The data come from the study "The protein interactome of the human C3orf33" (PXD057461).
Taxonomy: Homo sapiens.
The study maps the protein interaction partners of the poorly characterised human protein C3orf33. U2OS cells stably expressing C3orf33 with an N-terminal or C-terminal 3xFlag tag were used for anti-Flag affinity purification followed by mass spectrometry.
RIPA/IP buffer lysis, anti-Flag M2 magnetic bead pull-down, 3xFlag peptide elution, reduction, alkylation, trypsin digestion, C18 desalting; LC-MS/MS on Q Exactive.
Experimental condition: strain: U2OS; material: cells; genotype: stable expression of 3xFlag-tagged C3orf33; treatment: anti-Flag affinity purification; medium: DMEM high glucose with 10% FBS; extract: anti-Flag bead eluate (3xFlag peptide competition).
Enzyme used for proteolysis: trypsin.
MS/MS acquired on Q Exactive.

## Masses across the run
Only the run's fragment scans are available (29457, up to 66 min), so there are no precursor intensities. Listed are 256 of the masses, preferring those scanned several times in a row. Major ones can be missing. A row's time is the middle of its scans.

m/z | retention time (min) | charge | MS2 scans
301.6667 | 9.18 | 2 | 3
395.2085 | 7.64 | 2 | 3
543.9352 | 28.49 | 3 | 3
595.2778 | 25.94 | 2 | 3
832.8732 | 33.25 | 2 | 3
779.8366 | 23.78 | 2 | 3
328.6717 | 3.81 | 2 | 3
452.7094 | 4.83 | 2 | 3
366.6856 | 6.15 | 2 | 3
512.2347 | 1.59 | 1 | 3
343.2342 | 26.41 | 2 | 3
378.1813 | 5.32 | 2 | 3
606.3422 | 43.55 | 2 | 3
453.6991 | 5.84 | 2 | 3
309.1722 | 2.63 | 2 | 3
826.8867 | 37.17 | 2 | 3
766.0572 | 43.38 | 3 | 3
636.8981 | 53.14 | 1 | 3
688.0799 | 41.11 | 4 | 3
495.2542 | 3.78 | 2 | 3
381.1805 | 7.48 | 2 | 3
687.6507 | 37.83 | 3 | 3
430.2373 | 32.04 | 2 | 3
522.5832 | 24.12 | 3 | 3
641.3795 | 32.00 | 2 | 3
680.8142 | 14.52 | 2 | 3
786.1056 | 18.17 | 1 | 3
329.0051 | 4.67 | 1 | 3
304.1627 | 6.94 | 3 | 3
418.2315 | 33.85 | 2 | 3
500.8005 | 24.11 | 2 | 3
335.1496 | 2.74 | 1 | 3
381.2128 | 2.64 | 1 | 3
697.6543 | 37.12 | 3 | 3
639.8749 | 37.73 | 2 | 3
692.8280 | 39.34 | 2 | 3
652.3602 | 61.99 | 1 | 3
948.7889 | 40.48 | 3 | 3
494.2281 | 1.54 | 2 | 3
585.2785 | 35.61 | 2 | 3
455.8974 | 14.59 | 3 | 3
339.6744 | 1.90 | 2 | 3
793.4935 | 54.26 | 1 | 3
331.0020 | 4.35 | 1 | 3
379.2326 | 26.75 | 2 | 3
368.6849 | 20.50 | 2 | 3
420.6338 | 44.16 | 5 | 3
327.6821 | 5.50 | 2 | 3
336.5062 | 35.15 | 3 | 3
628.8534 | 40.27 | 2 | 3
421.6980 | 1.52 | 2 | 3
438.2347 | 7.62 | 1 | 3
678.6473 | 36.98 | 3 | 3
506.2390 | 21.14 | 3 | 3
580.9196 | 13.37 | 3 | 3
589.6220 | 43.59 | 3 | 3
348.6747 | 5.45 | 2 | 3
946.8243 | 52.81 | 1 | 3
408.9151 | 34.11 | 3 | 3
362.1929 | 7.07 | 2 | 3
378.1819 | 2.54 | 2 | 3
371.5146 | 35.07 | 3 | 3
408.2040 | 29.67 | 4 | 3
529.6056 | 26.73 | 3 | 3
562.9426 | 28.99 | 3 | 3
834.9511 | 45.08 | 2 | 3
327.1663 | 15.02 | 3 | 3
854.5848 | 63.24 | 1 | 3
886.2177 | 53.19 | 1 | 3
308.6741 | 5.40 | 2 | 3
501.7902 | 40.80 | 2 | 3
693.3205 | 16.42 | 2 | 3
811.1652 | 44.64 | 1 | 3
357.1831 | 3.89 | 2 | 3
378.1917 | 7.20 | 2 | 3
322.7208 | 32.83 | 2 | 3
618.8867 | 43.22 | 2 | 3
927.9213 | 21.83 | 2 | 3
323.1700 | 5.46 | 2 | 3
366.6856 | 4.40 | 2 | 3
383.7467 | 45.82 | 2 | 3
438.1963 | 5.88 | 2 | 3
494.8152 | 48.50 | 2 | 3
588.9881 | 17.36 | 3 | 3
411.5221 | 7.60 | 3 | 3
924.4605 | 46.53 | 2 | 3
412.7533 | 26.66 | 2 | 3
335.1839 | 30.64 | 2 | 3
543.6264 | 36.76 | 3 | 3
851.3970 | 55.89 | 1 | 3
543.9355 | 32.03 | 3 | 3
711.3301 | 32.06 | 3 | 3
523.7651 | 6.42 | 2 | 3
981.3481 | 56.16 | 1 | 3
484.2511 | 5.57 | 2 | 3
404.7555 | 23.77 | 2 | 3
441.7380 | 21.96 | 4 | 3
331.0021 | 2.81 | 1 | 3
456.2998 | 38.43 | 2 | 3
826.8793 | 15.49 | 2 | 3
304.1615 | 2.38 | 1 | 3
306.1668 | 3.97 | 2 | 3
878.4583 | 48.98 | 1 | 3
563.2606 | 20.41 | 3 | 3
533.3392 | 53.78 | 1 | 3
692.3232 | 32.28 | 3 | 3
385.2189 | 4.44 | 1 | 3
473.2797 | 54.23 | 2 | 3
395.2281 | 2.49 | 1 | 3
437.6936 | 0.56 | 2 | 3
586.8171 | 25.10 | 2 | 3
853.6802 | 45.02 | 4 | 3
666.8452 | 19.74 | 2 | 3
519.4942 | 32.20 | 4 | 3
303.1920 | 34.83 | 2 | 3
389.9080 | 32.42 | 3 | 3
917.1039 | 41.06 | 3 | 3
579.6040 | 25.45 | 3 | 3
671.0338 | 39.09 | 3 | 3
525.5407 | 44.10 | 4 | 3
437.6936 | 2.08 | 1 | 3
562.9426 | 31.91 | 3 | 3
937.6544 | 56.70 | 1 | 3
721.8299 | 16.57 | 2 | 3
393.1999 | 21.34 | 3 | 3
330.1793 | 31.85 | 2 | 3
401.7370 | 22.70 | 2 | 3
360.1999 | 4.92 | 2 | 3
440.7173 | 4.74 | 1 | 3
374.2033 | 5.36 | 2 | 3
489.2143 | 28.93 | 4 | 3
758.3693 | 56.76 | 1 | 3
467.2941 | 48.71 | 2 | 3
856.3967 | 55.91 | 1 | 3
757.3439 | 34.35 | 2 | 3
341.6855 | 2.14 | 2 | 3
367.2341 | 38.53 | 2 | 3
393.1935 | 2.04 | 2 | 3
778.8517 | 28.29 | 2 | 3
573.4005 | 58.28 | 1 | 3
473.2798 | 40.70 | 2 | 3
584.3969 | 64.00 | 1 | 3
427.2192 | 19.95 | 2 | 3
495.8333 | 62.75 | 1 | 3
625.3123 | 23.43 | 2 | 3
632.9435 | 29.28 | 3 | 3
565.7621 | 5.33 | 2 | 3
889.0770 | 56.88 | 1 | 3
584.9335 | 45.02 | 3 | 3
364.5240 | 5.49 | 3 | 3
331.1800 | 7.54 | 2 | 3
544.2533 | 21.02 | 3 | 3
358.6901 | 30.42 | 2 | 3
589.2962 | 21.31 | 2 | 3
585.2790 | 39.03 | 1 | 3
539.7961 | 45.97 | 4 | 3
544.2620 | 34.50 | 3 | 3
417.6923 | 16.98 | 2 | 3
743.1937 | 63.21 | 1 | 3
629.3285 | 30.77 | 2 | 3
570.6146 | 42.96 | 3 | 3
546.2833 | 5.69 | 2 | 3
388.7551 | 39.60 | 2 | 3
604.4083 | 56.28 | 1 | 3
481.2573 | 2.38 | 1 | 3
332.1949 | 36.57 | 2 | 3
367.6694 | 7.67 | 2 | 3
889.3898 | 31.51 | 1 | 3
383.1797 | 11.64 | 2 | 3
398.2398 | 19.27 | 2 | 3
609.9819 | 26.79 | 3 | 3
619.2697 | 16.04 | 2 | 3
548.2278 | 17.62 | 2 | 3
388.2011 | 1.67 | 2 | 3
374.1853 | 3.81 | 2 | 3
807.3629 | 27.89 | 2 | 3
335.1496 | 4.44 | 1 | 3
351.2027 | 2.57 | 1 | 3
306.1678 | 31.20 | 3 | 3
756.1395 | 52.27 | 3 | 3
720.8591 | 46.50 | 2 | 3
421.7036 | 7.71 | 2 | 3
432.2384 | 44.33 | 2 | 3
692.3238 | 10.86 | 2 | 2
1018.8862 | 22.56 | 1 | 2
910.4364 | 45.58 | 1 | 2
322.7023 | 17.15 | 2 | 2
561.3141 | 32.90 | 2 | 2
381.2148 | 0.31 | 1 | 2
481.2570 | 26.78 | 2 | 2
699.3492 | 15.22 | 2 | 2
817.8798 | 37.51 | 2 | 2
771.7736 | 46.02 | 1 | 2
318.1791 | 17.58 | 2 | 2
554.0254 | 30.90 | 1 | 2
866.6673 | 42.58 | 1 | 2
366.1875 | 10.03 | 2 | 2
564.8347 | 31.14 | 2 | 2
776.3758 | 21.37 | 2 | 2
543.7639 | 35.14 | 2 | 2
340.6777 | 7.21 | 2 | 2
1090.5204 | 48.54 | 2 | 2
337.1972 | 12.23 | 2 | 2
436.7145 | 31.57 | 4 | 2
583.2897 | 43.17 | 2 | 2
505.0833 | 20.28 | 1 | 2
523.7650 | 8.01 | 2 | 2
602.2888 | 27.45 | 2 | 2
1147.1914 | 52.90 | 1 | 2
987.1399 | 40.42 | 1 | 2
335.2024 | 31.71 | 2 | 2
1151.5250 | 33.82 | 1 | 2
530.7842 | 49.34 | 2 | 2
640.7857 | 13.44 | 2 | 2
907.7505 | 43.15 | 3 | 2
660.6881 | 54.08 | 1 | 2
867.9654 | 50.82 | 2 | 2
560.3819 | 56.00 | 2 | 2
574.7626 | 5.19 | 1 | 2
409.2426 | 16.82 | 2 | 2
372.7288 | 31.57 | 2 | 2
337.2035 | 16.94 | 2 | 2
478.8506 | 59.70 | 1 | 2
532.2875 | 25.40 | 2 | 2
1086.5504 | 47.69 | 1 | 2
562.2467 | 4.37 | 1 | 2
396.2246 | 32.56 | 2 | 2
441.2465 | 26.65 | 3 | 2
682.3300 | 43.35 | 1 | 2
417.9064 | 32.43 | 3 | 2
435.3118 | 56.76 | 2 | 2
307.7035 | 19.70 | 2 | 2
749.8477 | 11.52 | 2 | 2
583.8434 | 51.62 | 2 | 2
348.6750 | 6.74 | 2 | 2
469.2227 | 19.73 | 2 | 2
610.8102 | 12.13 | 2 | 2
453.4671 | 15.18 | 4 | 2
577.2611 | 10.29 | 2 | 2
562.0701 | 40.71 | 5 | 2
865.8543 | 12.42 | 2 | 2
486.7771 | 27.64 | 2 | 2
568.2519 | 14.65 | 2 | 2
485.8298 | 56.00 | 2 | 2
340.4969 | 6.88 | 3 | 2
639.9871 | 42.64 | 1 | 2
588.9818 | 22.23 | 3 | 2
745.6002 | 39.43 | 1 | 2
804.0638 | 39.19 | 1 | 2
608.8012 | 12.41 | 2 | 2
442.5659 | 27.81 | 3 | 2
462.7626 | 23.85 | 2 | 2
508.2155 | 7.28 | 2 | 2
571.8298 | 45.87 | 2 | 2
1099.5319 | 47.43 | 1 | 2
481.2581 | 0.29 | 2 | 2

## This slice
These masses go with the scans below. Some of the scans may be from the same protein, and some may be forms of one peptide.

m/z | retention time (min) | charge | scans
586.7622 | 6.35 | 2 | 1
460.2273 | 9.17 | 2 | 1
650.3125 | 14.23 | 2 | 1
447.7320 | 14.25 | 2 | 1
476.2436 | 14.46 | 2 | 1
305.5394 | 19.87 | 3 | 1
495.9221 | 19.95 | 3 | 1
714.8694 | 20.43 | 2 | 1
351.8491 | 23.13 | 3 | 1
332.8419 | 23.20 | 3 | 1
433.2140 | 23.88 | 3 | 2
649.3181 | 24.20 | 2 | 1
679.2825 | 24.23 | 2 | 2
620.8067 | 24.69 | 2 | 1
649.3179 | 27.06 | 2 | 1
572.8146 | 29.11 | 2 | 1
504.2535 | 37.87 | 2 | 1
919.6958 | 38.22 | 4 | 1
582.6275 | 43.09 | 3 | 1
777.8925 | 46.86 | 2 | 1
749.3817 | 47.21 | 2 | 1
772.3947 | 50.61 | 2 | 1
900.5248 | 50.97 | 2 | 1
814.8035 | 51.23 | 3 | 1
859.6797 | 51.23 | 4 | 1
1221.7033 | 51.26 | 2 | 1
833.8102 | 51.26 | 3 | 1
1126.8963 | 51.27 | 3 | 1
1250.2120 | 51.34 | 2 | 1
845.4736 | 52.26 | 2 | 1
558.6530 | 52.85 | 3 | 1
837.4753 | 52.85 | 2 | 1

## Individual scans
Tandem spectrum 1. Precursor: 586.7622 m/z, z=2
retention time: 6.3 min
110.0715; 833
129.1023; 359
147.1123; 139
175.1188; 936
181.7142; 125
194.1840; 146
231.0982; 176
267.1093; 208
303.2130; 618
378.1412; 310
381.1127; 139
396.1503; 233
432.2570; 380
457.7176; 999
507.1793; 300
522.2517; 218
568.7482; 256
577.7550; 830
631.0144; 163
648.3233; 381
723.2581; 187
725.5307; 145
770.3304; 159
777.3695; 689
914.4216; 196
Peptide call: EEHETDEKR
Confidence: very strong, 99%
From: U2 snRNP-associated SURP motif-containing protein (U2SURP, O15042)
Explained peaks: y7 2+ at 457.7176 | y1 at 175.1188 | immonium H at 110.0715 | precursor-H2O 2+ at 577.7550 | y6 at 777.3695 | y2 at 303.2130 | y5 at 648.3233 | y3 at 432.2570 | b3-H2O at 378.1412 | b4-H2O at 507.1793 | b3 at 396.1503 | internal-EH at 267.1093 | y7 at 914.4216 | b6-H2O at 723.2581 | a2 at 231.0982

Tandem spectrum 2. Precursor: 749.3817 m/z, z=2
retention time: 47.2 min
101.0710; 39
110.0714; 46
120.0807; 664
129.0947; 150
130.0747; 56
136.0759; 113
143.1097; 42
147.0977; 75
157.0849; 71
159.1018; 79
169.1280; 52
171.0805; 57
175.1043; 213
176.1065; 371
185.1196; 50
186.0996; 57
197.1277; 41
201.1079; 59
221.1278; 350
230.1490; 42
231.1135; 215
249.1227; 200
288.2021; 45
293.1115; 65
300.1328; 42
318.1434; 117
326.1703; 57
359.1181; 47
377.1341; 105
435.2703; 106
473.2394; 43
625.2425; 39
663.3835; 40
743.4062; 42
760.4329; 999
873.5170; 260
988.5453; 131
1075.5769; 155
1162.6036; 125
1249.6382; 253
Peptide call: FTSSSDIPVEFIR
Confidence: very strong, 99%
From: Protein C3orf33 (C3orf33, Q6P1S2)
Explained peaks: y6 at 760.4329 | immonium F at 120.0807 | a2 at 221.1278 | y7 at 873.5170 | y11 at 1249.6382 | b2-H2O at 231.1135 | b2 at 249.1227 | y9 at 1075.5769 | y8 at 988.5453 | y10 at 1162.6036 | b3-H2O at 318.1434 | y3 at 435.2703 | internal-DIP at 326.1703 | y2 at 288.2021 | internal-PVEF at 473.2394 | y6-NH3 at 743.4062 | internal-PV at 197.1277 | y5 at 663.3835 | b6 at 625.2425

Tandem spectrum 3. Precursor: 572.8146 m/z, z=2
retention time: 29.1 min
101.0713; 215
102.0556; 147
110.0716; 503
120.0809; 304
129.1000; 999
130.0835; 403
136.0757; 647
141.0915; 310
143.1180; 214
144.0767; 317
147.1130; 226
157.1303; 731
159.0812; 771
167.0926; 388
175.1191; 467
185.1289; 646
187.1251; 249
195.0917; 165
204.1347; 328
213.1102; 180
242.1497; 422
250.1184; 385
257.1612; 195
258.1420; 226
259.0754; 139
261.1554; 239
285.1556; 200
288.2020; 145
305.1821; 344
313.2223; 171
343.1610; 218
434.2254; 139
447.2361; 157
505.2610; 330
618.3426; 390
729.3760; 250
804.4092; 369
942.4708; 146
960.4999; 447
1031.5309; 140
Peptide call: LAGVE[Carbamidomethyl]LAETGK
Confidence: strong, 90%
From: Protein C3orf33 (C3orf33, Q6P1S2)
Explained peaks: b2 at 185.1289 | y9 at 960.4999 | b3 at 242.1497 | y6 at 618.3426 | y7 at 804.4092 | y3 at 305.1821 | y5 at 505.2610 | y2 at 204.1347 | y1 at 147.1130 | internal-GVE[Carbamidomethyl] at 343.1610 | immonium E at 102.0556 | y10 at 1031.5309 | y4 at 434.2254

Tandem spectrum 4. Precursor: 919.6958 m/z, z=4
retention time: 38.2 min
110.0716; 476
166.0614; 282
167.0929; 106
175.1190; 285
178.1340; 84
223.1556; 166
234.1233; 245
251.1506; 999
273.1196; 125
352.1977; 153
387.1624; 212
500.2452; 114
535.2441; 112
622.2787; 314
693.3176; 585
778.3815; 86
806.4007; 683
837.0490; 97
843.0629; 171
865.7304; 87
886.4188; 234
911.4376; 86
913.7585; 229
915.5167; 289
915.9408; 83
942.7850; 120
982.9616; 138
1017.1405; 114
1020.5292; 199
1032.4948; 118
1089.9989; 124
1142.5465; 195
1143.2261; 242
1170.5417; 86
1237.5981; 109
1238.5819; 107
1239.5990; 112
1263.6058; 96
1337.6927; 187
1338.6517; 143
Peptide call: LHTFESHKDEIFQVHWSPH[Carbamidomethyl]NETILASSGTDR
Confidence: very weak, 20%
Other contenders: LHTFESHKDEIFQVH[Carbamidomethyl]WSPHNETILASSGTDR (very weak, 20%)
From: Histone-binding protein RBBP7 (RBBP7, Q16576), if the peptide is right
Explained peaks (top candidate): b2 at 251.1506 | y8 at 806.4007 | y7 at 693.3176 | immonium H at 110.0716 | y6 at 622.2787 | y1 at 175.1190 | y10 at 1020.5292 | y29 3+ at 1142.5465 | b20 3+ at 843.0629 | a2 at 223.1556 | b3 at 352.1977 | y17 2+ at 982.9616 | y2-NH3 at 273.1196 | y18 2+ at 1032.4948 | y5 at 535.2441 | y12 at 1263.6058 | b15-H2O 2+ at 915.9408

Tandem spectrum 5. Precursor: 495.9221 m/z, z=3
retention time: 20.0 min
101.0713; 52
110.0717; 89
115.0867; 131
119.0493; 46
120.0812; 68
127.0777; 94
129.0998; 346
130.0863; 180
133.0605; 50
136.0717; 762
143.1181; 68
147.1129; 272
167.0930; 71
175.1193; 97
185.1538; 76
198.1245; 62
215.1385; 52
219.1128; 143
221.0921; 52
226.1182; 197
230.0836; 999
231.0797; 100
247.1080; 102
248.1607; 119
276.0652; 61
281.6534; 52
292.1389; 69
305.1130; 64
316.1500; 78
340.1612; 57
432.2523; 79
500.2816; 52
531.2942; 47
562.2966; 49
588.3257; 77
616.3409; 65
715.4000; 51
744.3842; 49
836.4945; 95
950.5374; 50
Peptide call: YM[Oxidation]PQNPH[Carbamidomethyl]IIATK
Confidence: very weak, 35%
From: Histone-binding protein RBBP7 (RBBP7, Q16576), if the peptide is right
Explained peaks: y1 at 147.1129 | y1-NH3 at 130.0863 | y2 at 248.1607 | b2-CH4SO at 247.1080 | y7 at 836.4945 | immonium H at 110.0717 | y10 2+ at 588.3257 | immonium Q at 101.0713 | y8 at 950.5374 | y9-NH3 2+ at 531.2942

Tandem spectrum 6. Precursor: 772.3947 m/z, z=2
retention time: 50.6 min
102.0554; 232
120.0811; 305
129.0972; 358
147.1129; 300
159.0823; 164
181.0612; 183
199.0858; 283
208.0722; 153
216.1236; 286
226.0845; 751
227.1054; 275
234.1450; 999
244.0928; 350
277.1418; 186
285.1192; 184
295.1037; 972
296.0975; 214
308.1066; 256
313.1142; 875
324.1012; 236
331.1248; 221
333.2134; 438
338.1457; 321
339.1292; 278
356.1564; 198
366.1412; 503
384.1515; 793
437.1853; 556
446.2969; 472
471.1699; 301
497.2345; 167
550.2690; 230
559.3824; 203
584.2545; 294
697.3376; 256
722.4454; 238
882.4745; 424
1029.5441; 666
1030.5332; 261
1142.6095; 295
Peptide call: ENSALFC[Carbamidomethyl]YLLVSK
Confidence: very strong, 99%
From: Protein C3orf33 (C3orf33, Q6P1S2)
Explained peaks: y2 at 234.1450 | b3-H2O at 313.1142 | b4-H2O at 384.1515 | b2-H2O at 226.0845 | y8 at 1029.5441 | internal-C[Carbamidomethyl]YL at 437.1853 | y4 at 446.2969 | y3 at 333.2134 | y7 at 882.4745 | b2 at 244.0928 | immonium F at 120.0811 | internal-FC[Carbamidomethyl]Y at 471.1699 | y1 at 147.1129 | internal-LFC[Carbamidomethyl]Y at 584.2545 | internal-FC[Carbamidomethyl] at 308.1066 | y6 at 722.4454 | internal-C[Carbamidomethyl]Y at 324.1012 | a1 at 102.0554 | internal-C[Carbamidomethyl]YLL at 550.2690 | b3 at 331.1248 | y5 at 559.3824 | b5-H2O at 497.2345

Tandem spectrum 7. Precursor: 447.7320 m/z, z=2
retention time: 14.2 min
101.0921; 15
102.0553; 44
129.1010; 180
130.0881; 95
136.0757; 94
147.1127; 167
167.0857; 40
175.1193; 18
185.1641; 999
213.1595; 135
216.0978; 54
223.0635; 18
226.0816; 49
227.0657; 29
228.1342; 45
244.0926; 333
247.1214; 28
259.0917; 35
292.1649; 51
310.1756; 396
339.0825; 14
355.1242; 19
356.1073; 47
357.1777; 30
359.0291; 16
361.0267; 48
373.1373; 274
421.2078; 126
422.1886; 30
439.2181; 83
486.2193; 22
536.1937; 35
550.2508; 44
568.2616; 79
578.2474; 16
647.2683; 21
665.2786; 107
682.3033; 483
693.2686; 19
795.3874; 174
Peptide call: VINEEYK
Confidence: very strong, 99%
From: Histone-binding protein RBBP7 (RBBP7, Q16576) (or a close relative)
Explained peaks: a2 at 185.1641 | y5 at 682.3033 | y2 at 310.1756 | internal-NE at 244.0926 | internal-NEE at 373.1373 | y1-H2O at 129.1010 | y6 at 795.3874 | y1 at 147.1127 | b2 at 213.1595 | y3-H2O at 421.2078 | y5-NH3 at 665.2786 | y1-NH3 at 130.0881 | immonium Y at 136.0757 | y3 at 439.2181 | y4 at 568.2616 | internal-NE-CO at 216.0978 | y2-H2O at 292.1649 | internal-NE-H2O at 226.0816 | internal-IN at 228.1342 | y4-H2O at 550.2508 | immonium E at 102.0553 | internal-EE at 259.0917 | y3-NH3 at 422.1886 | internal-INE at 357.1777 | internal-INEE at 486.2193 | internal-NEE-H2O at 355.1242

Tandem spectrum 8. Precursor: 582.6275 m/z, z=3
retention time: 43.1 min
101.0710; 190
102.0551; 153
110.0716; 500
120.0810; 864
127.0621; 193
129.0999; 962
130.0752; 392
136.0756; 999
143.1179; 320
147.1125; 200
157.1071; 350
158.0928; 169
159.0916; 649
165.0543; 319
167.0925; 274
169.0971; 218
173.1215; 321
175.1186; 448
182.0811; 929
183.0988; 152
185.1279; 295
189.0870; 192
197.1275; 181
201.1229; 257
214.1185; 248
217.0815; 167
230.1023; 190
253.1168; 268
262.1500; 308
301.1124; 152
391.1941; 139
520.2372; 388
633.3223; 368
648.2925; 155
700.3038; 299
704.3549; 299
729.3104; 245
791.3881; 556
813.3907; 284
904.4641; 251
Peptide call: [Carbamidomethyl]-NEKDNALLSAIEESR
Confidence: moderate, 70%
From: Nuclear pore complex protein Nup93 (NUP93, Q8N1F7), if the peptide is right
Explained peaks: y7 at 791.3881 | y1 at 175.1186 | y4 at 520.2372 | y5 at 633.3223 | y1-H2O at 157.1071 | y2 at 262.1500 | y6 at 704.3549 | y8 at 904.4641 | b6 at 729.3104 | y1-NH3 at 158.0928 | immonium E at 102.0551 | b2 at 301.1124 | y3 at 391.1941

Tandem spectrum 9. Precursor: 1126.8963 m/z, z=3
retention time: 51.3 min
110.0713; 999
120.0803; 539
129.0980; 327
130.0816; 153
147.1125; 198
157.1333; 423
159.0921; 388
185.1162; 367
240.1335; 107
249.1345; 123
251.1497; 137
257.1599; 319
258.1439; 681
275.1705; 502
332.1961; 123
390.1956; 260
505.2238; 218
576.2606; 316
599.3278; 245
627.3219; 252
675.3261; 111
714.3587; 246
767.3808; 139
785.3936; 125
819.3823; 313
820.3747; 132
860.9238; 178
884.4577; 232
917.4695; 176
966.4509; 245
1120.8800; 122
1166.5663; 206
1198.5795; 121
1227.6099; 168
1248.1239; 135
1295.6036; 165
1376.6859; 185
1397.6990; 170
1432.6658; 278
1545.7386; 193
Peptide call: AIFTGHSAVVEDVAWHLLHESLFGSVADDQK
Confidence: very strong, 99%
From: Histone-binding protein RBBP7 (RBBP7, Q16576)
Explained peaks: immonium H at 110.0713 | y2-NH3 at 258.1439 | immonium F at 120.0803 | y2 at 275.1705 | a2 at 157.1333 | immonium W at 159.0921 | y2-H2O at 257.1599 | y5 at 576.2606 | y8 at 819.3823 | y13 at 1432.6658 | y3 at 390.1956 | b6 at 627.3219 | b7 at 714.3587 | a6 at 599.3278 | y9 at 966.4509 | b9 at 884.4577 | y4 at 505.2238 | y11 at 1166.5663 | y1 at 147.1125 | y14 at 1545.7386 | y25 2+ at 1376.6859 | b16 2+ at 860.9238 | b17 2+ at 917.4695 | b14 at 1397.6990 | b12 at 1227.6099 | y12 at 1295.6036 | b8-H2O at 767.3808 | internal-HL at 251.1497 | y22 2+ at 1248.1239 | b8 at 785.3936 | b3 at 332.1961 | precursor-H2O 3+ at 1120.8800 | y21 2+ at 1198.5795 | y6 at 675.3261

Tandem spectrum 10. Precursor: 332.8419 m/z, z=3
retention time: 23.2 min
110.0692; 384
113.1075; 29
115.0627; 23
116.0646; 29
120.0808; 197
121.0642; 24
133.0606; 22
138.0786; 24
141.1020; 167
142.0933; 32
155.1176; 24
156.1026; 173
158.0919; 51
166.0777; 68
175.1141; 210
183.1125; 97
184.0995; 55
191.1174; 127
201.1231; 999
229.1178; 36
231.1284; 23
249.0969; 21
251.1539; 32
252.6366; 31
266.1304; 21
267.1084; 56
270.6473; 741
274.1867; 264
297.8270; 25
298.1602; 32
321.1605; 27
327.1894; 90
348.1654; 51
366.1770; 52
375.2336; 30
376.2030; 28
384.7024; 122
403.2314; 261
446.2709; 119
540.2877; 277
Peptide call: DIDIHEVR
Confidence: very strong, 99%
From: Heterogeneous nuclear ribonucleoprotein U (HNRNPU, Q00839)
Explained peaks: a2 at 201.1231 | y4 2+ at 270.6473 | immonium H at 110.0692 | y4 at 540.2877 | y2 at 274.1867 | y3 at 403.2314 | y6 2+ at 384.7024 | y5 2+ at 327.1894 | internal-HE at 267.1084 | internal-DIH at 366.1770 | y1-NH3 at 158.0919 | b2 at 229.1178 | internal-HE-H2O at 249.0969

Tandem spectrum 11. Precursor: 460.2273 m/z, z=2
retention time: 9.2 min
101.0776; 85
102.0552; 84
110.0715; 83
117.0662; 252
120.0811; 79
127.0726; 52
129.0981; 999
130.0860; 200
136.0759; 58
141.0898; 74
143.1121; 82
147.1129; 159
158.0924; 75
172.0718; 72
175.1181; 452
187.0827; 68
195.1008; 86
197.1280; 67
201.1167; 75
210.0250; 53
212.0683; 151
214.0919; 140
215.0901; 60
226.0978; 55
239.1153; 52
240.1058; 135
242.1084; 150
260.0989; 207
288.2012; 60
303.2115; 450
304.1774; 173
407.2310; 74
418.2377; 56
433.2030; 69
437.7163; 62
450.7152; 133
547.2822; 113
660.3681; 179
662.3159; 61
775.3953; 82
Peptide call: SAVDEDRK
Confidence: very strong, 99%
From: Cullin-2 (CUL2, Q13617)
Explained peaks: y2 at 303.2115 | y1-NH3 at 130.0860 | y1 at 147.1129 | y4 at 547.2822 | immonium E at 102.0552 | y5 at 662.3159 | y3 at 418.2377

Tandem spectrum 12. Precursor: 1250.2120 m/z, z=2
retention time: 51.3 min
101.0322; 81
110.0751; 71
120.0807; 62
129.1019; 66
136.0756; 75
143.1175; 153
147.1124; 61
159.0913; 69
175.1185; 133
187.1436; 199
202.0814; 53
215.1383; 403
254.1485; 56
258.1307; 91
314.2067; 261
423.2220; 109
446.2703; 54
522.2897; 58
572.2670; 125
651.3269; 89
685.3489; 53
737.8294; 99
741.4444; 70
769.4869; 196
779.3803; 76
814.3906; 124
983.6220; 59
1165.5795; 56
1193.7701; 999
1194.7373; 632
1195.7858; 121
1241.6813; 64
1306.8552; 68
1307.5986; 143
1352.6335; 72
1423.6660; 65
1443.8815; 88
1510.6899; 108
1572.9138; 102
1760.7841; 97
Peptide call: [Carbamidomethyl]-ITENGLEIEHIPITLPIIASLR
Confidence: moderate, 75%
From: Protein C3orf33 (C3orf33, Q6P1S2), if the peptide is right
Explained peaks: y11 at 1193.7701 | y7 at 769.4869 | a1 at 143.1175 | y1 at 175.1185 | b5 at 572.2670 | b7 at 814.3906 | y12 at 1306.8552 | precursor-NH3 2+ at 1241.6813 | y9 at 983.6220 | b2-H2O at 254.1485 | y4 at 446.2703 | b6 at 685.3489

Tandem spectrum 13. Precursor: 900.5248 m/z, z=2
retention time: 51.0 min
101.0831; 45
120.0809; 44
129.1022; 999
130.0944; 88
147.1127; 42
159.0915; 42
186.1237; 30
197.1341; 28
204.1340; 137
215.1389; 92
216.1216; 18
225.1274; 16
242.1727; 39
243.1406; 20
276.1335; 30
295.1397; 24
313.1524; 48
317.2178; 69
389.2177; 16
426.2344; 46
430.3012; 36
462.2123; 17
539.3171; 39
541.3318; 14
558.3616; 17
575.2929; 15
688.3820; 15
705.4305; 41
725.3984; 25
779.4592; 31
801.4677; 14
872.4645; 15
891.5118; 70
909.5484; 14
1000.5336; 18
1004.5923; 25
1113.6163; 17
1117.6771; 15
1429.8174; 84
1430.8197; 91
Peptide call: ELKPSQLLWFQLLGK
Confidence: very strong, 99%
From: Protein C3orf33 (C3orf33, Q6P1S2)
Explained peaks: y1-H2O at 129.1022 | y2 at 204.1340 | a2 at 215.1389 | y12 13C at 1430.8197 | y12 at 1429.8174 | y7 at 891.5118 | y3 at 317.2178 | internal-PSQ at 313.1524 | internal-PSQL at 426.2344 | immonium F at 120.0809 | y1 at 147.1127 | immonium W at 159.0915 | y6 at 705.4305 | internal-PSQLL at 539.3171 | y4 at 430.3012 | y13 2+ at 779.4592 | y2-H2O at 186.1237 | internal-PSQLLW at 725.3984 | y8 at 1004.5923 | internal-PSQ-H2O at 295.1397 | internal-WFQ at 462.2123 | y5 at 558.3616 | internal-FQL at 389.2177 | internal-LWFQ at 575.2929 | y9 at 1117.6771 | b8 at 909.5484 | y5-NH3 at 541.3318

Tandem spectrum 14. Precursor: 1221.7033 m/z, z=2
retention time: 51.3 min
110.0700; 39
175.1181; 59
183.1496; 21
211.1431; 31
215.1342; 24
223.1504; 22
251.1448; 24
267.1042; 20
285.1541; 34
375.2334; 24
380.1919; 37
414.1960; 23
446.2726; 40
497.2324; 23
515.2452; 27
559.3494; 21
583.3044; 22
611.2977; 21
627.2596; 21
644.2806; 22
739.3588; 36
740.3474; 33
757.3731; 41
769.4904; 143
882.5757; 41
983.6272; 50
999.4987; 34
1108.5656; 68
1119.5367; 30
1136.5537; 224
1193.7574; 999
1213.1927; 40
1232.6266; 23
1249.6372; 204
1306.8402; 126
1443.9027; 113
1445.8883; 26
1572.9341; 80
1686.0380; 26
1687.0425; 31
Peptide call: ITENGLEIEHIPITLPIIASLR
Confidence: very strong, 99%
From: Protein C3orf33 (C3orf33, Q6P1S2)
Explained peaks: y11 at 1193.7574 | b10 at 1136.5537 | b11 at 1249.6372 | y7 at 769.4904 | y12 at 1306.8402 | y13 at 1443.9027 | y14 at 1572.9341 | a10 at 1108.5656 | y1 at 175.1181 | y9 at 983.6272 | b7 at 757.3731 | y8 at 882.5757 | y4 at 446.2726 | precursor-NH3 2+ at 1213.1927 | immonium H at 110.0700 | internal-IEH at 380.1919 | b7-H2O at 739.3588 | internal-NGL at 285.1541 | b9 at 999.4987 | b7-NH3 at 740.3474 | y15 13C at 1687.0425 | internal-IP at 211.1431 | b10-NH3 at 1119.5367 | b5 at 515.2452 | y15 at 1686.0380 | y3 at 375.2334 | internal-ENGL at 414.1960 | b5-H2O at 497.2324 | b6-NH3 at 611.2977 | internal-IP-CO at 183.1496 | y5 at 559.3494

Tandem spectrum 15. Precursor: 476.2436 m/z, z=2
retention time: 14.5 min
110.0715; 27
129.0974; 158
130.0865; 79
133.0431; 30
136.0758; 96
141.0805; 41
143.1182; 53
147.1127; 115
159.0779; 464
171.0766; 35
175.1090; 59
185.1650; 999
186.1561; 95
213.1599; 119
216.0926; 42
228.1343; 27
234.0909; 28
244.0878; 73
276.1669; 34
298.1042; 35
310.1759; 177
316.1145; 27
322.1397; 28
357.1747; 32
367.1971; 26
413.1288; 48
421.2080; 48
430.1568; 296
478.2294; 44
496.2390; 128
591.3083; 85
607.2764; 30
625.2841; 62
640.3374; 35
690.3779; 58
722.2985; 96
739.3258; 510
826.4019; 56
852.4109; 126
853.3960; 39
Compared with scan 7, this peptide measures about 57.02 Da heavier. The peaks in common include that scan's b2, y1 and y2. Shifted by that mass: that scan's y3 to 496.2390, y4 to 625.2841, y5 to 739.3258, y6 to 852.4109.
Peptide call: VINEE[Carbamidomethyl]YK
Confidence: moderate, 70%
From: Histone-binding protein RBBP7 (RBBP7, Q16576) (or a close relative), if the peptide is right
Explained peaks: a2 at 185.1650 | y5 at 739.3258 | internal-NEE[Carbamidomethyl] at 430.1568 | y2 at 310.1759 | y3 at 496.2390 | y6 at 852.4109 | b2 at 213.1599 | y1 at 147.1127 | y5-NH3 at 722.2985 | immonium Y at 136.0758 | y1-NH3 at 130.0865 | y4 at 625.2841 | y3-H2O at 478.2294 | internal-EE[Carbamidomethyl]-H2O at 298.1042 | internal-INE at 357.1747 | y4-H2O at 607.2764 | internal-EE[Carbamidomethyl] at 316.1145 | internal-IN at 228.1343

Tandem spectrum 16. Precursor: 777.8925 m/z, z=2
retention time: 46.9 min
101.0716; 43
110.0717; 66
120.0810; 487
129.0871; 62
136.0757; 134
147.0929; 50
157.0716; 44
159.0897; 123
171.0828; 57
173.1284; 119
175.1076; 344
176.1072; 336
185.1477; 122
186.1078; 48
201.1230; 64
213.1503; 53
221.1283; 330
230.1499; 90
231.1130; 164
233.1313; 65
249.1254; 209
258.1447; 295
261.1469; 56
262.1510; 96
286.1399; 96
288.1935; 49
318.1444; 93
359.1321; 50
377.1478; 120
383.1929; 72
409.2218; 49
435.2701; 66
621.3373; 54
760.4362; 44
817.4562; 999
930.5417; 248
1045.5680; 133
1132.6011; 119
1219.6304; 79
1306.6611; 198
Relative to scan 2, the neutral mass is about 57.02 Da heavier. The peaks in common include that scan's b2 and y3. Shifted by that mass: scan 2's y6 to 817.4562, y7 to 930.5417, y8 to 1045.5680, y9 to 1132.6011, y10 to 1219.6304.
Peptide call: FTSSSDIPVE[Carbamidomethyl]FIR
Confidence: strong, 90%
From: Protein C3orf33 (C3orf33, Q6P1S2)
Explained peaks: y6 at 817.4562 | immonium F at 120.0810 | a2 at 221.1283 | internal-VE[Carbamidomethyl]-CO at 258.1447 | y7 at 930.5417 | b2 at 249.1254 | y11 at 1306.6611 | b2-H2O at 231.1130 | y8 at 1045.5680 | y9 at 1132.6011 | internal-VE[Carbamidomethyl] at 286.1399 | b3-H2O at 318.1444 | y10 at 1219.6304 | internal-PVE[Carbamidomethyl] at 383.1929 | y3 at 435.2701 | y4 at 621.3373

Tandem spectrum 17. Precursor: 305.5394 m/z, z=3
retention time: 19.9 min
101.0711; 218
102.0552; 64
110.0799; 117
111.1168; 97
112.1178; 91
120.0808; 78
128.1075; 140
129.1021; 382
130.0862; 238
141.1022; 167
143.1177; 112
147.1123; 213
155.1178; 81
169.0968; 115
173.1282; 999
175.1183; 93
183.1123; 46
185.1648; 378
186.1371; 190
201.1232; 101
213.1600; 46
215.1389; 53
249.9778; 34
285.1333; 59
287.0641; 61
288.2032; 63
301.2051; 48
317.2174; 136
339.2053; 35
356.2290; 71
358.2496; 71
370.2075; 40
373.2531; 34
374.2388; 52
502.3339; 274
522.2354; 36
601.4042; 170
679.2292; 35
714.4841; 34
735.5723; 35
Peptide call: TVLVK[Carbamidomethyl]GLK
Confidence: very weak, 35%
From: Protein C3orf33 (C3orf33, Q6P1S2), if the peptide is right
Explained peaks: a2 at 173.1282 | y1-H2O at 129.1021 | internal-VL-CO at 185.1648 | y4 at 502.3339 | y1-NH3 at 130.0862 | y1 at 147.1123 | y5 at 601.4042 | y3 at 317.2174 | b2 at 201.1232 | internal-K[Carbamidomethyl]GL at 356.2290 | y5 2+ at 301.2051 | internal-VL at 213.1600 | b2-H2O at 183.1123 | y6 at 714.4841

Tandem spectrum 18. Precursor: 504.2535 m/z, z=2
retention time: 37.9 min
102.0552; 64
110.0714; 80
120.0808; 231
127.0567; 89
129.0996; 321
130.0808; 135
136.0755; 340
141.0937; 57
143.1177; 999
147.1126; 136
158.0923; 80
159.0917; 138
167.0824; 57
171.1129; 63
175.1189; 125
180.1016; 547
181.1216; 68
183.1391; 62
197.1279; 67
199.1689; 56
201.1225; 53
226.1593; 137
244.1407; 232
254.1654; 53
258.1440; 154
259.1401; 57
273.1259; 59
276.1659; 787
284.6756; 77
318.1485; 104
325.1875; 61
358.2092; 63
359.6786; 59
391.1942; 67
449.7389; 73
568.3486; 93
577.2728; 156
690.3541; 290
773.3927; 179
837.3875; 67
Peptide call: [Carbamidomethyl]-LM[Oxidation]IWDTR
Confidence: strong, 90%
From: Histone-binding protein RBBP7 (RBBP7, Q16576) (or a close relative)
Explained peaks: a1 at 143.1177 | y2 at 276.1659 | y5 at 690.3541 | y6-CH4SO at 773.3927 | y4 at 577.2728 | immonium W at 159.0917 | y1 at 175.1189 | b2 at 318.1485 | y1-NH3 at 158.0923 | y6 at 837.3875 | y3 at 391.1942 | b1 at 171.1129 | y2-NH3 at 259.1401

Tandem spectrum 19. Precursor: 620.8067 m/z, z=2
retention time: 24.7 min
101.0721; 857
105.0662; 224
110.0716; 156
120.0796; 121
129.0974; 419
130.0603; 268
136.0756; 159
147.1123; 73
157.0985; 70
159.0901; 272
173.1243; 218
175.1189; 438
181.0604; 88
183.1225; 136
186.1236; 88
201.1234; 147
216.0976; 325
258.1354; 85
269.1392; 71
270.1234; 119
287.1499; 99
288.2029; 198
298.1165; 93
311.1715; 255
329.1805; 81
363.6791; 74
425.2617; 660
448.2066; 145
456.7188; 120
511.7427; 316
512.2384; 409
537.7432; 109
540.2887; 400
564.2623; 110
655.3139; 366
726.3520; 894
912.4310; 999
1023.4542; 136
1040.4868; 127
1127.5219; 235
Peptide call: ISQWADDHLR
Confidence: very strong, 99%
From: Protein C3orf33 (C3orf33, Q6P1S2)
Explained peaks: y7 at 912.4310 | y6 at 726.3520 | immonium Q at 101.0721 | y3 at 425.2617 | y1 at 175.1189 | y8-NH3 2+ at 512.2384 | y4 at 540.2887 | y5 at 655.3139 | internal-SQ at 216.0976 | y8-H2O 2+ at 511.7427 | immonium W at 159.0901 | b3-H2O at 311.1715 | y9 at 1127.5219 | y2 at 288.2029 | immonium H at 110.0716 | b2 at 201.1234 | y7-NH3 2+ at 448.2066 | y8-NH3 at 1023.4542 | y8 at 1040.4868 | y7 2+ at 456.7188 | y9 2+ at 564.2623 | b3 at 329.1805 | y6 2+ at 363.6791

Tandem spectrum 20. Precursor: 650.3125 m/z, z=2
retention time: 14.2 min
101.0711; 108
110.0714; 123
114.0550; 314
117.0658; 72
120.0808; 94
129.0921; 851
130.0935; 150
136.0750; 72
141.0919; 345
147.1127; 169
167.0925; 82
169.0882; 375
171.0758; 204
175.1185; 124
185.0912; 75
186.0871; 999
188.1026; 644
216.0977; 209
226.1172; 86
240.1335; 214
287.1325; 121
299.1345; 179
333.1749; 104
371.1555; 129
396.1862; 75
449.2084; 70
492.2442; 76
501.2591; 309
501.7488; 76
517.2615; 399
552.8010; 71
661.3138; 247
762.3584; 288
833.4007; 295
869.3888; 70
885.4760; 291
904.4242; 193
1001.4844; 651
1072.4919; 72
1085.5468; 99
Peptide call: [Acetyl]-AGQPAATGSPSADK
Confidence: very strong, 99%
From: Protein C3orf33 (C3orf33, Q6P1S2)
Explained peaks: y11 at 1001.4844 | y5 at 517.2615 | b1 at 114.0550 | y9 at 833.4007 | y8 at 762.3584 | y7 at 661.3138 | internal-PAA at 240.1335 | b2 at 171.0758 | y10 at 904.4242 | b3 at 299.1345 | y1 at 147.1127 | internal-PSAD at 371.1555 | immonium Q at 101.0711 | y3 at 333.1749 | y11-H2O 2+ at 492.2442 | b4 at 396.1862 | b5-H2O at 449.2084

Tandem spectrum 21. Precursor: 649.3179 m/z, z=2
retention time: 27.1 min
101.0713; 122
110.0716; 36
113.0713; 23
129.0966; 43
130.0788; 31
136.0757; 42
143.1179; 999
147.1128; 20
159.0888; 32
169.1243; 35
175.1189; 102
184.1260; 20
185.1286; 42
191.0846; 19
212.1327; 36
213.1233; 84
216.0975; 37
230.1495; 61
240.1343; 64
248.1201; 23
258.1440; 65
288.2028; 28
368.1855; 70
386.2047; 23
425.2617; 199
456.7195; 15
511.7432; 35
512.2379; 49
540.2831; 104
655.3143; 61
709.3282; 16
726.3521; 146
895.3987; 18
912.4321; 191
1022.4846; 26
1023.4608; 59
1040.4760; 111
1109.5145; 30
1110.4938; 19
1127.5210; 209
Relative to scan 19, this peptide measures about 57.02 Da heavier. Shared peaks include that scan's y2, y3, y4, y5, y6, y7, y7 2+ and y9. Moved by the same mass: scan 19's b2 to 258.1440, b3 to 386.2047.
Peptide call: [Carbamidomethyl]-ISQWADDHLR
Confidence: moderate, 80%
From: Protein C3orf33 (C3orf33, Q6P1S2), if the peptide is right
Explained peaks: a1 at 143.1179 | y9 at 1127.5210 | y3 at 425.2617 | y7 at 912.4321 | y6 at 726.3521 | immonium Q at 101.0713 | y4 at 540.2831 | y1 at 175.1189 | b2 at 258.1440 | b2-H2O at 240.1343 | y5 at 655.3143 | a2 at 230.1495 | y8-NH3 at 1023.4608 | y8-NH3 2+ at 512.2379 | internal-SQ at 216.0975 | immonium H at 110.0716 | y8-H2O 2+ at 511.7432 | immonium W at 159.0888 | y9-H2O at 1109.5145 | y2 at 288.2028 | y8-H2O at 1022.4846 | b3 at 386.2047 | y9-NH3 at 1110.4938 | y7-NH3 at 895.3987 | y6-NH3 at 709.3282 | y7 2+ at 456.7195

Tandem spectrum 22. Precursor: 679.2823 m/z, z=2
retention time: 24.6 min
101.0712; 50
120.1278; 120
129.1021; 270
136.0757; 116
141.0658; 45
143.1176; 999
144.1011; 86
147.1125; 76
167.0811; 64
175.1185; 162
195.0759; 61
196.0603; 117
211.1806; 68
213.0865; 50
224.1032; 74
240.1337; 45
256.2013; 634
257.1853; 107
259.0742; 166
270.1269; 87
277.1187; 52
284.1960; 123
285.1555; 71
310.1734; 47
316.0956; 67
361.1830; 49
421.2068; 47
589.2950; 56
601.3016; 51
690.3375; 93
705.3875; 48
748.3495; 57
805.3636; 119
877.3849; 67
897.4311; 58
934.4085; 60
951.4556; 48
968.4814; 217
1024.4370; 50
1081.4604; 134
Peptide call: EM[Oxidation]FEDTVEE[Carbamidomethyl]R
Confidence: moderate, 70%
From: Histone-binding protein RBBP7 (RBBP7, Q16576), if the peptide is right
Explained peaks: b2-H2O at 259.0742 | y1 at 175.1185 | y8 at 1081.4604 | y6 at 805.3636 | y5 at 690.3375 | y7 at 934.4085 | y4 at 589.2950 | b2-CH4SO at 213.0865 | y2 at 361.1830

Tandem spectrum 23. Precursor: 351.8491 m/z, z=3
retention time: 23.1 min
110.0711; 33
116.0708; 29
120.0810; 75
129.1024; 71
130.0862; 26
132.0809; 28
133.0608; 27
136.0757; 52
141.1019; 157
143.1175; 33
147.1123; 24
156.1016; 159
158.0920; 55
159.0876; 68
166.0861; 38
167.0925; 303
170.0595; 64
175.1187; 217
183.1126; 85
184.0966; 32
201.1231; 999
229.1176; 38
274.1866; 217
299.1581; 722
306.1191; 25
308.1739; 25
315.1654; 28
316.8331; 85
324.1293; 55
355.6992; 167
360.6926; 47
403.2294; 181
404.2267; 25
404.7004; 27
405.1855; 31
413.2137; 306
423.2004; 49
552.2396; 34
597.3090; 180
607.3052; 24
Relative to scan 10, the neutral mass is about 57.02 Da heavier. The peaks in common include scan 10's b2, y2 and y3. Moved by the same mass, divided by the ion's charge: scan 10's y4 to 597.3090, y4 2+ to 299.1581, y5 2+ to 355.6992, y6 2+ to 413.2137.
Peptide call: DIDIH[Carbamidomethyl]EVR
Confidence: moderate, 75%
From: Heterogeneous nuclear ribonucleoprotein U (HNRNPU, Q00839), if the peptide is right
Explained peaks: a2 at 201.1231 | y4 2+ at 299.1581 | y6 2+ at 413.2137 | y1 at 175.1187 | y2 at 274.1866 | y3 at 403.2294 | y4 at 597.3090 | y5 2+ at 355.6992 | internal-H[Carbamidomethyl]E at 324.1293 | y1-NH3 at 158.0920 | internal-DIH[Carbamidomethyl] at 423.2004 | b2 at 229.1176 | internal-DIH[Carbamidomethyl]E at 552.2396 | immonium H at 110.0711 | y6-NH3 2+ at 404.7004 | internal-H[Carbamidomethyl]E-H2O at 306.1191

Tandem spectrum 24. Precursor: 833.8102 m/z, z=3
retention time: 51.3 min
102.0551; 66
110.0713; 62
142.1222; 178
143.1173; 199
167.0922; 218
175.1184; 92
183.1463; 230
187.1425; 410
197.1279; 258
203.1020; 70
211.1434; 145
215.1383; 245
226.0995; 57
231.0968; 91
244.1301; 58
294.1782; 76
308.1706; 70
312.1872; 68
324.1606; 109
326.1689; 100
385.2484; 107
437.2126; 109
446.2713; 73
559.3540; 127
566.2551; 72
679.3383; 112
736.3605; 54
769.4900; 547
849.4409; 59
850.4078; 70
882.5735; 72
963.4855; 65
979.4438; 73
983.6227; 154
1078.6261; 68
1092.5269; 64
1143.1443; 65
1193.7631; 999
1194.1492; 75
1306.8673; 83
Peptide call: ITENGLEIEH[Carbamidomethyl]IPITLPIIASLR
Confidence: very weak, 25%
Other contenders: ITENGLE[Carbamidomethyl]IEHIPITLPIIASLR (very weak, 5%); ITENGLEIE[Carbamidomethyl]HIPITLPIIASLR (very weak, 5%)
From: Protein C3orf33 (C3orf33, Q6P1S2), if the peptide is right
Explained peaks (top candidate): y11 at 1193.7631 | y7 at 769.4900 | a2 at 187.1425 | b2-H2O at 197.1279 | b2 at 215.1383 | y9 at 983.6227 | internal-IP at 211.1434 | y5 at 559.3540 | internal-IEH[Carbamidomethyl] at 437.2126 | y7 2+ at 385.2484 | b3-H2O at 326.1689 | y1 at 175.1184 | internal-TE at 231.0968 | y4 at 446.2713 | y8 at 882.5735 | internal-EIEH[Carbamidomethyl] at 566.2551 | internal-TE-CO at 203.1020 | internal-H[Carbamidomethyl]I at 308.1706 | y19 2+ at 1078.6261 | immonium E at 102.0551 | y20 2+ at 1143.1443 | immonium H at 110.0713

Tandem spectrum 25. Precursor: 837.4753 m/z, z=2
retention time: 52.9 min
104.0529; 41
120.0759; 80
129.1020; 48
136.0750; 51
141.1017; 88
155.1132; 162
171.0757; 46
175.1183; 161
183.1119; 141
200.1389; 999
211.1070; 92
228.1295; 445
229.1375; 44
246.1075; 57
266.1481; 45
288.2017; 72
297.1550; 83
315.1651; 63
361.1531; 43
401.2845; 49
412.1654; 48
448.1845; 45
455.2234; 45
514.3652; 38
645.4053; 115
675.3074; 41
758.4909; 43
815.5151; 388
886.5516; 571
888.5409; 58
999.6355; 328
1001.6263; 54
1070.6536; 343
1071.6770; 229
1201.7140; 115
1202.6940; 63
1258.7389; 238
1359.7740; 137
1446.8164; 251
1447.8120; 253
Peptide call: NISTGMAIAGIMLLLR
Confidence: very strong, 99%
From: Protein C3orf33 (C3orf33, Q6P1S2)
Explained peaks: a2 at 200.1389 | y8 at 886.5516 | y7 at 815.5151 | y9 at 999.6355 | y14 13C at 1447.8120 | y14 at 1446.8164 | y12 at 1258.7389 | y1 at 175.1183 | y13 at 1359.7740 | y5 at 645.4053 | y11 at 1201.7140 | b2-NH3 at 211.1070 | b3-H2O at 297.1550 | y2 at 288.2017 | b3 at 315.1651 | internal-STG at 246.1075 | y3 at 401.2845 | b5-H2O at 455.2234 | y6 at 758.4909 | internal-TGMA at 361.1531 | b7 at 675.3074 | immonium M at 104.0529 | y4 at 514.3652

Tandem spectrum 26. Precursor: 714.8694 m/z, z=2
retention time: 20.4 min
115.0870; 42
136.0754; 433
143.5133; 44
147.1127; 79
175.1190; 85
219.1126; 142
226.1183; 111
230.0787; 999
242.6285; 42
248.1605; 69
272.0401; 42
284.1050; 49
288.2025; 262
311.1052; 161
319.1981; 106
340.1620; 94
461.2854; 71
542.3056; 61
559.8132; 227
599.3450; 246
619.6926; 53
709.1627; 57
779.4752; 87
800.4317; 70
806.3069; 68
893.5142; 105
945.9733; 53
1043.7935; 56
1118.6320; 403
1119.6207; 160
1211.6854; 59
Peptide call: YM[Oxidation]PQNPHIIATK
Confidence: very strong, 99%
From: Histone-binding protein RBBP7 (RBBP7, Q16576)
Explained peaks: immonium Y at 136.0754 | y10 at 1118.6320 | y10 2+ at 559.8132 | b2 at 311.1052 | y3 at 319.1981 | y8 at 893.5142 | internal-PQN at 340.1620 | y7 at 779.4752 | y1 at 147.1127 | internal-PHII at 461.2854 | y2 at 248.1605

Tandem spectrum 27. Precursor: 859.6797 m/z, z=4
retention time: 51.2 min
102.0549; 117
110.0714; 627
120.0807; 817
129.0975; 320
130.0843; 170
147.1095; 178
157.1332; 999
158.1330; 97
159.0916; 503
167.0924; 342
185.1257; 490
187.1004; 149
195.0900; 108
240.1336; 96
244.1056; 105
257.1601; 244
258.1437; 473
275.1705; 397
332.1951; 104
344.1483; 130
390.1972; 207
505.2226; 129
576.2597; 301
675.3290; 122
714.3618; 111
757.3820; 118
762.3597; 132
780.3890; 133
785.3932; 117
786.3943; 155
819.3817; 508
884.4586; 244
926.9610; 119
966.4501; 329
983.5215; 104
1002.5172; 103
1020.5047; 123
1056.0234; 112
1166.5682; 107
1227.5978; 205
Against scan 9, this peptide measures about 57.02 Da heavier. Shared peaks include that scan's y2, y3, y4, y5, y6, y8, y9 and y11.
Peptide call: AIFTGHSAVVEDVAWH[Carbamidomethyl]LLHESLFGSVADDQK
Confidence: weak, 50%
Other contenders: AIFTGHSAVVEDVAWHLLH[Carbamidomethyl]ESLFGSVADDQK (very weak, 15%)
From: Histone-binding protein RBBP7 (RBBP7, Q16576), if the peptide is right
Explained peaks (top candidate): a2 at 157.1332 | immonium F at 120.0807 | immonium H at 110.0714 | y8 at 819.3817 | immonium W at 159.0916 | b2 at 185.1257 | y2-NH3 at 258.1437 | y2 at 275.1705 | y9 at 966.4501 | y5 at 576.2597 | y2-H2O at 257.1601 | b9 at 884.4586 | y3 at 390.1972 | b12 at 1227.5978 | y1-NH3 at 130.0843 | b21 3+ at 786.3943 | y7 at 762.3597 | y4 at 505.2226 | y6 at 675.3290 | y16 2+ at 926.9610 | b20 3+ at 757.3820 | immonium E at 102.0549 | b8 at 785.3932 | b7 at 714.3618 | y11 at 1166.5682 | b3 at 332.1951 | b10 at 983.5215 | b18 2+ at 1002.5172

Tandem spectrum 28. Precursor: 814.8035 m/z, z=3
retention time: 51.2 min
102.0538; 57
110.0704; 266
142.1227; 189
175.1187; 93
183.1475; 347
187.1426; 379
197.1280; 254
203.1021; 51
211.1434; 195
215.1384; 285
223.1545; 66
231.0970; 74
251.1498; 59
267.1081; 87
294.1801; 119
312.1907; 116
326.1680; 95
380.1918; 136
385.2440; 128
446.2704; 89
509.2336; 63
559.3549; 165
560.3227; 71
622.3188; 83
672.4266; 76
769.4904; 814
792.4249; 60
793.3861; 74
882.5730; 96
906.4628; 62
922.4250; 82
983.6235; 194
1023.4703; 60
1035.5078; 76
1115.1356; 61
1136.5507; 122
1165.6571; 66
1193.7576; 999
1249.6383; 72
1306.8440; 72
Same neutral mass as scan 14, in a different charge state and at about the same time. The peaks in common include that scan's y1, y4, y5, y7, y8, y9, y11 and y12.
Peptide call: ITENGLEIEHIPITLPIIASLR
Confidence: strong, 90%
From: Protein C3orf33 (C3orf33, Q6P1S2)
Explained peaks: y11 at 1193.7576 | y7 at 769.4904 | a2 at 187.1426 | internal-IP-CO at 183.1475 | b2 at 215.1384 | immonium H at 110.0704 | b2-H2O at 197.1280 | internal-IP at 211.1434 | y9 at 983.6235 | y5 at 559.3549 | internal-IEH at 380.1918 | internal-IIAS at 385.2440 | b10 at 1136.5507 | internal-PIT-H2O at 294.1801 | internal-PIT at 312.1907 | y8 at 882.5730 | b3-H2O at 326.1680 | y1 at 175.1187 | y4 at 446.2704 | internal-EH at 267.1081 | internal-TE at 231.0970 | b11 at 1249.6383 | y12 at 1306.8440 | internal-HI-CO at 223.1545 | internal-EIEH at 509.2336 | internal-HI at 251.1498 | immonium E at 102.0538 | internal-TE-CO at 203.1021

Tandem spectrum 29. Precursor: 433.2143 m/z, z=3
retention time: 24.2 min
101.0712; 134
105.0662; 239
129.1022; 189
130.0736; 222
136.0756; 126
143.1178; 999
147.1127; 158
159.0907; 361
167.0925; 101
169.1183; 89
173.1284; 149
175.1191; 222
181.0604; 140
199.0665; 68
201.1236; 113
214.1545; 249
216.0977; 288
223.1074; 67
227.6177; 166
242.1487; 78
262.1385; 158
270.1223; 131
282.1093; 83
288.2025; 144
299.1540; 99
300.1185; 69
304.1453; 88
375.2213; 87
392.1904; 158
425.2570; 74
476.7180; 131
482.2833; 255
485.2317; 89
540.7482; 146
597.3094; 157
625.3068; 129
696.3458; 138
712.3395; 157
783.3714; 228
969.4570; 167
Compared with scan 19, the neutral mass is about 57.02 Da heavier. Recurring here: that scan's b2, y1 and y2. Shifted by that mass, divided by the ion's charge: scan 19's y3 to 482.2833, y4 to 597.3094, y5 to 712.3395, y6 to 783.3714, y6 2+ to 392.1904.
Peptide call: ISQWADDH[Carbamidomethyl]LR
Confidence: moderate, 70%
From: Protein C3orf33 (C3orf33, Q6P1S2), if the peptide is right
Explained peaks: immonium W at 159.0907 | y3 at 482.2833 | y6 at 783.3714 | y1 at 175.1191 | y7 at 969.4570 | y6 2+ at 392.1904 | y5 at 712.3395 | y4 at 597.3094 | a2 at 173.1284 | y8-NH3 2+ at 540.7482 | y2 at 288.2025 | immonium Q at 101.0712 | y7-NH3 2+ at 476.7180 | b2 at 201.1236 | y7 2+ at 485.2317

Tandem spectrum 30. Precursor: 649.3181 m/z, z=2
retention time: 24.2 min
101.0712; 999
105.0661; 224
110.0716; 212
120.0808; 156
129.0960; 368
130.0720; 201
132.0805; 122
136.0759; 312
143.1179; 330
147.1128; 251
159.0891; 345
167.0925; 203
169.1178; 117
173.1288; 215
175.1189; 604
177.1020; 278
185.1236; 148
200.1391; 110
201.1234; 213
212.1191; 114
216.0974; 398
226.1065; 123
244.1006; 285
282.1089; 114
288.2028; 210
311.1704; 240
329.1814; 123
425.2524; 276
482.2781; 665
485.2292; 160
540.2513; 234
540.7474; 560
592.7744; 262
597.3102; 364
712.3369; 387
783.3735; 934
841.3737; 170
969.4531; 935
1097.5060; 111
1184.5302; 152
Relative to scan 19, the neutral mass is about 57.02 Da heavier. Recurring here: that scan's b2, b3, y1 and y2. Moved by the same mass: scan 19's y3 to 482.2781, y4 to 597.3102, y5 to 712.3369, y6 to 783.3735, y7 to 969.4531.
Peptide call: ISQWADDH[Carbamidomethyl]LR
Confidence: moderate, 75%
From: Protein C3orf33 (C3orf33, Q6P1S2), if the peptide is right
Explained peaks: immonium Q at 101.0712 | y7 at 969.4531 | y6 at 783.3735 | y3 at 482.2781 | y1 at 175.1189 | y8-NH3 2+ at 540.7474 | internal-SQ at 216.0974 | y5 at 712.3369 | y4 at 597.3102 | immonium W at 159.0891 | y9 2+ at 592.7744 | b3-H2O at 311.1704 | y8-H2O 2+ at 540.2513 | a2 at 173.1288 | b2 at 201.1234 | immonium H at 110.0716 | y2 at 288.2028 | y7 2+ at 485.2292 | b3 at 329.1814 | y8 at 1097.5060

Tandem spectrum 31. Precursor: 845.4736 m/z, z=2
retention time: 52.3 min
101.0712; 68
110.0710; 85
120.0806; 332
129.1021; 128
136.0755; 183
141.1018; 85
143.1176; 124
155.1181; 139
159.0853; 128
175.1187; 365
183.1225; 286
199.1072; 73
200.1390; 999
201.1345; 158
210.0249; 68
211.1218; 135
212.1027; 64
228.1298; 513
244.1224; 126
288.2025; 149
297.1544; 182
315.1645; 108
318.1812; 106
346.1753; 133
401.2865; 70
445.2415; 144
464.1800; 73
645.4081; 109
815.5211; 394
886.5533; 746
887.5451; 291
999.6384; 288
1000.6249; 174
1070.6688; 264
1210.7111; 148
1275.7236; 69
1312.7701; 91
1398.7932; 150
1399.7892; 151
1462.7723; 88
Against scan 25, this peptide measures about 16.00 Da heavier. Recurring here: scan 25's b3, y1, y2, y3, y5, y7, y8 and y9.
Peptide call: NISTGM[Oxidation]AIAGIMLLLR
Confidence: very strong, 99%
From: Protein C3orf33 (C3orf33, Q6P1S2)
Explained peaks: a2 at 200.1390 | y8 at 886.5533 | b2 at 228.1298 | y7 at 815.5211 | y1 at 175.1187 | y9 at 999.6384 | y10 at 1070.6688 | b3-H2O at 297.1544 | y2 at 288.2025 | y5 at 645.4081 | b3 at 315.1645 | y3 at 401.2865

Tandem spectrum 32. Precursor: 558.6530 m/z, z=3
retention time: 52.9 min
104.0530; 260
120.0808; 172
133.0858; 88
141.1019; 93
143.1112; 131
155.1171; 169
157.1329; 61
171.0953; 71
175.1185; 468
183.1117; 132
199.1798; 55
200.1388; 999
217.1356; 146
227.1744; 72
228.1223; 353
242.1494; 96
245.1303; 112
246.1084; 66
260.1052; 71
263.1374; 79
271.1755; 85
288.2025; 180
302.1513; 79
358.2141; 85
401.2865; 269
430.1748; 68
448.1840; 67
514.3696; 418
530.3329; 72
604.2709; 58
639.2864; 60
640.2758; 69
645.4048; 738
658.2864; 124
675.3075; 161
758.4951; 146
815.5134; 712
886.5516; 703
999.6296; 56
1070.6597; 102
The same neutral mass as scan 25, in a different charge state and at about the same time. The peaks in common include that scan's y2, y3, y4, y5, y6, y7, y8 and y9.
Peptide call: NISTGMAIAGIMLLLR
Confidence: very strong, 99%
From: Protein C3orf33 (C3orf33, Q6P1S2)
Explained peaks: a2 at 200.1388 | y5 at 645.4048 | y7 at 815.5134 | y8 at 886.5516 | y1 at 175.1185 | y4 at 514.3696 | y3 at 401.2865 | immonium M at 104.0530 | y2 at 288.2025 | b7 at 675.3075 | y6 at 758.4951 | internal-IM-CO at 217.1356 | b7-NH3 at 658.2864 | internal-IM at 245.1303 | y10 at 1070.6597 | internal-IAG at 242.1494 | y2-NH3 at 271.1755 | internal-IML at 358.2141 | internal-GIM at 302.1513 | internal-LL at 227.1744 | internal-GMA at 260.1052 | internal-STG at 246.1084 | b6 at 604.2709 | y9 at 999.6296 | internal-LL-CO at 199.1798

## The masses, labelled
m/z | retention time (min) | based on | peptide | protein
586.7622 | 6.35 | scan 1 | EEHETDEKR | U2SURP
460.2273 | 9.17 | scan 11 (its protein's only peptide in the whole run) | SAVDEDRK | CUL2 (rests on one peptide)
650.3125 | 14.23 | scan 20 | [Acetyl]-AGQPAATGSPSADK | C3orf33
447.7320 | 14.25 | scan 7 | VINEEYK | RBBP7 (or a close relative)
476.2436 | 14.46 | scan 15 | VINEE[Carbamidomethyl]YK (uncertain) | RBBP7 (or a close relative), if the peptide is right
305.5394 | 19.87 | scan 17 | TVLVK[Carbamidomethyl]GLK (only a guess) | C3orf33, if the peptide is right
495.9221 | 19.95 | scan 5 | YM[Oxidation]PQNPH[Carbamidomethyl]IIATK (only a guess) | RBBP7, if the peptide is right
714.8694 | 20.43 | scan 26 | YM[Oxidation]PQNPHIIATK | RBBP7
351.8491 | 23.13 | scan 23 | DIDIH[Carbamidomethyl]EVR (uncertain) | HNRNPU, if the peptide is right
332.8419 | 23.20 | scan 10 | DIDIHEVR | HNRNPU
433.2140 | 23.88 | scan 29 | ISQWADDH[Carbamidomethyl]LR (uncertain) | C3orf33, if the peptide is right
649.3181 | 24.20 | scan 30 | ISQWADDH[Carbamidomethyl]LR (uncertain) | C3orf33, if the peptide is right
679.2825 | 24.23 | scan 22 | EM[Oxidation]FEDTVEE[Carbamidomethyl]R (uncertain) | RBBP7, if the peptide is right
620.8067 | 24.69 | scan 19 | ISQWADDHLR | C3orf33
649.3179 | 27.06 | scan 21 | [Carbamidomethyl]-ISQWADDHLR (uncertain) | C3orf33, if the peptide is right
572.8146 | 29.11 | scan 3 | LAGVE[Carbamidomethyl]LAETGK | C3orf33
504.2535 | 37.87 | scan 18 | [Carbamidomethyl]-LM[Oxidation]IWDTR | RBBP7 (or a close relative)
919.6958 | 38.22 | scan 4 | LHTFESHKDEIFQVHWSPH[Carbamidomethyl]NETILASSGTDR (only a guess) | RBBP7, if the peptide is right
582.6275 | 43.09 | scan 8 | [Carbamidomethyl]-NEKDNALLSAIEESR (uncertain) | NUP93, if the peptide is right
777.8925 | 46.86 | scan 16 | FTSSSDIPVE[Carbamidomethyl]FIR | C3orf33
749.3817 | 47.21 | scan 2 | FTSSSDIPVEFIR | C3orf33
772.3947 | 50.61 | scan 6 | ENSALFC[Carbamidomethyl]YLLVSK | C3orf33
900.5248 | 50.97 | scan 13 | ELKPSQLLWFQLLGK | C3orf33
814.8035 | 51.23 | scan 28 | ITENGLEIEHIPITLPIIASLR | C3orf33
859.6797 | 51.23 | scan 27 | AIFTGHSAVVEDVAWH[Carbamidomethyl]LLHESLFGSVADDQK (uncertain) | RBBP7, if the peptide is right
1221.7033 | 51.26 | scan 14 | ITENGLEIEHIPITLPIIASLR | C3orf33
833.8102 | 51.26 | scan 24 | ITENGLEIEH[Carbamidomethyl]IPITLPIIASLR (only a guess) | C3orf33, if the peptide is right
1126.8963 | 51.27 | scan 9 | AIFTGHSAVVEDVAWHLLHESLFGSVADDQK | RBBP7
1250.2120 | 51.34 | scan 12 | [Carbamidomethyl]-ITENGLEIEHIPITLPIIASLR (uncertain) | C3orf33, if the peptide is right
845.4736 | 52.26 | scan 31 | NISTGM[Oxidation]AIAGIMLLLR | C3orf33
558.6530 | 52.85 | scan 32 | NISTGMAIAGIMLLLR | C3orf33
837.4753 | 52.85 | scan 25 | NISTGMAIAGIMLLLR | C3orf33

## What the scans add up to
- Scans 2, 3, 6, 13, 14, 16, 19, 20, 25, 28, 31 and 32: 8 peptides of Protein C3orf33 (C3orf33, Q6P1S2). These scans cover residues 2-15, 26-35, 39-54, 62-74, 86-107, 118-128 and 134-161 of its 294 residues. Scans 12, 17, 21, 24, 29 and 30 may belong here too.
- Scans 7, 9, 18 and 26: 4 peptides of Histone-binding protein RBBP7 (RBBP7, Q16576). These scans cover residues 15-21, 131-142 and 220-257 of its 425 residues. 2 of the peptides could also come from a close relative. Scans 4, 5, 15, 22 and 27 may belong here too.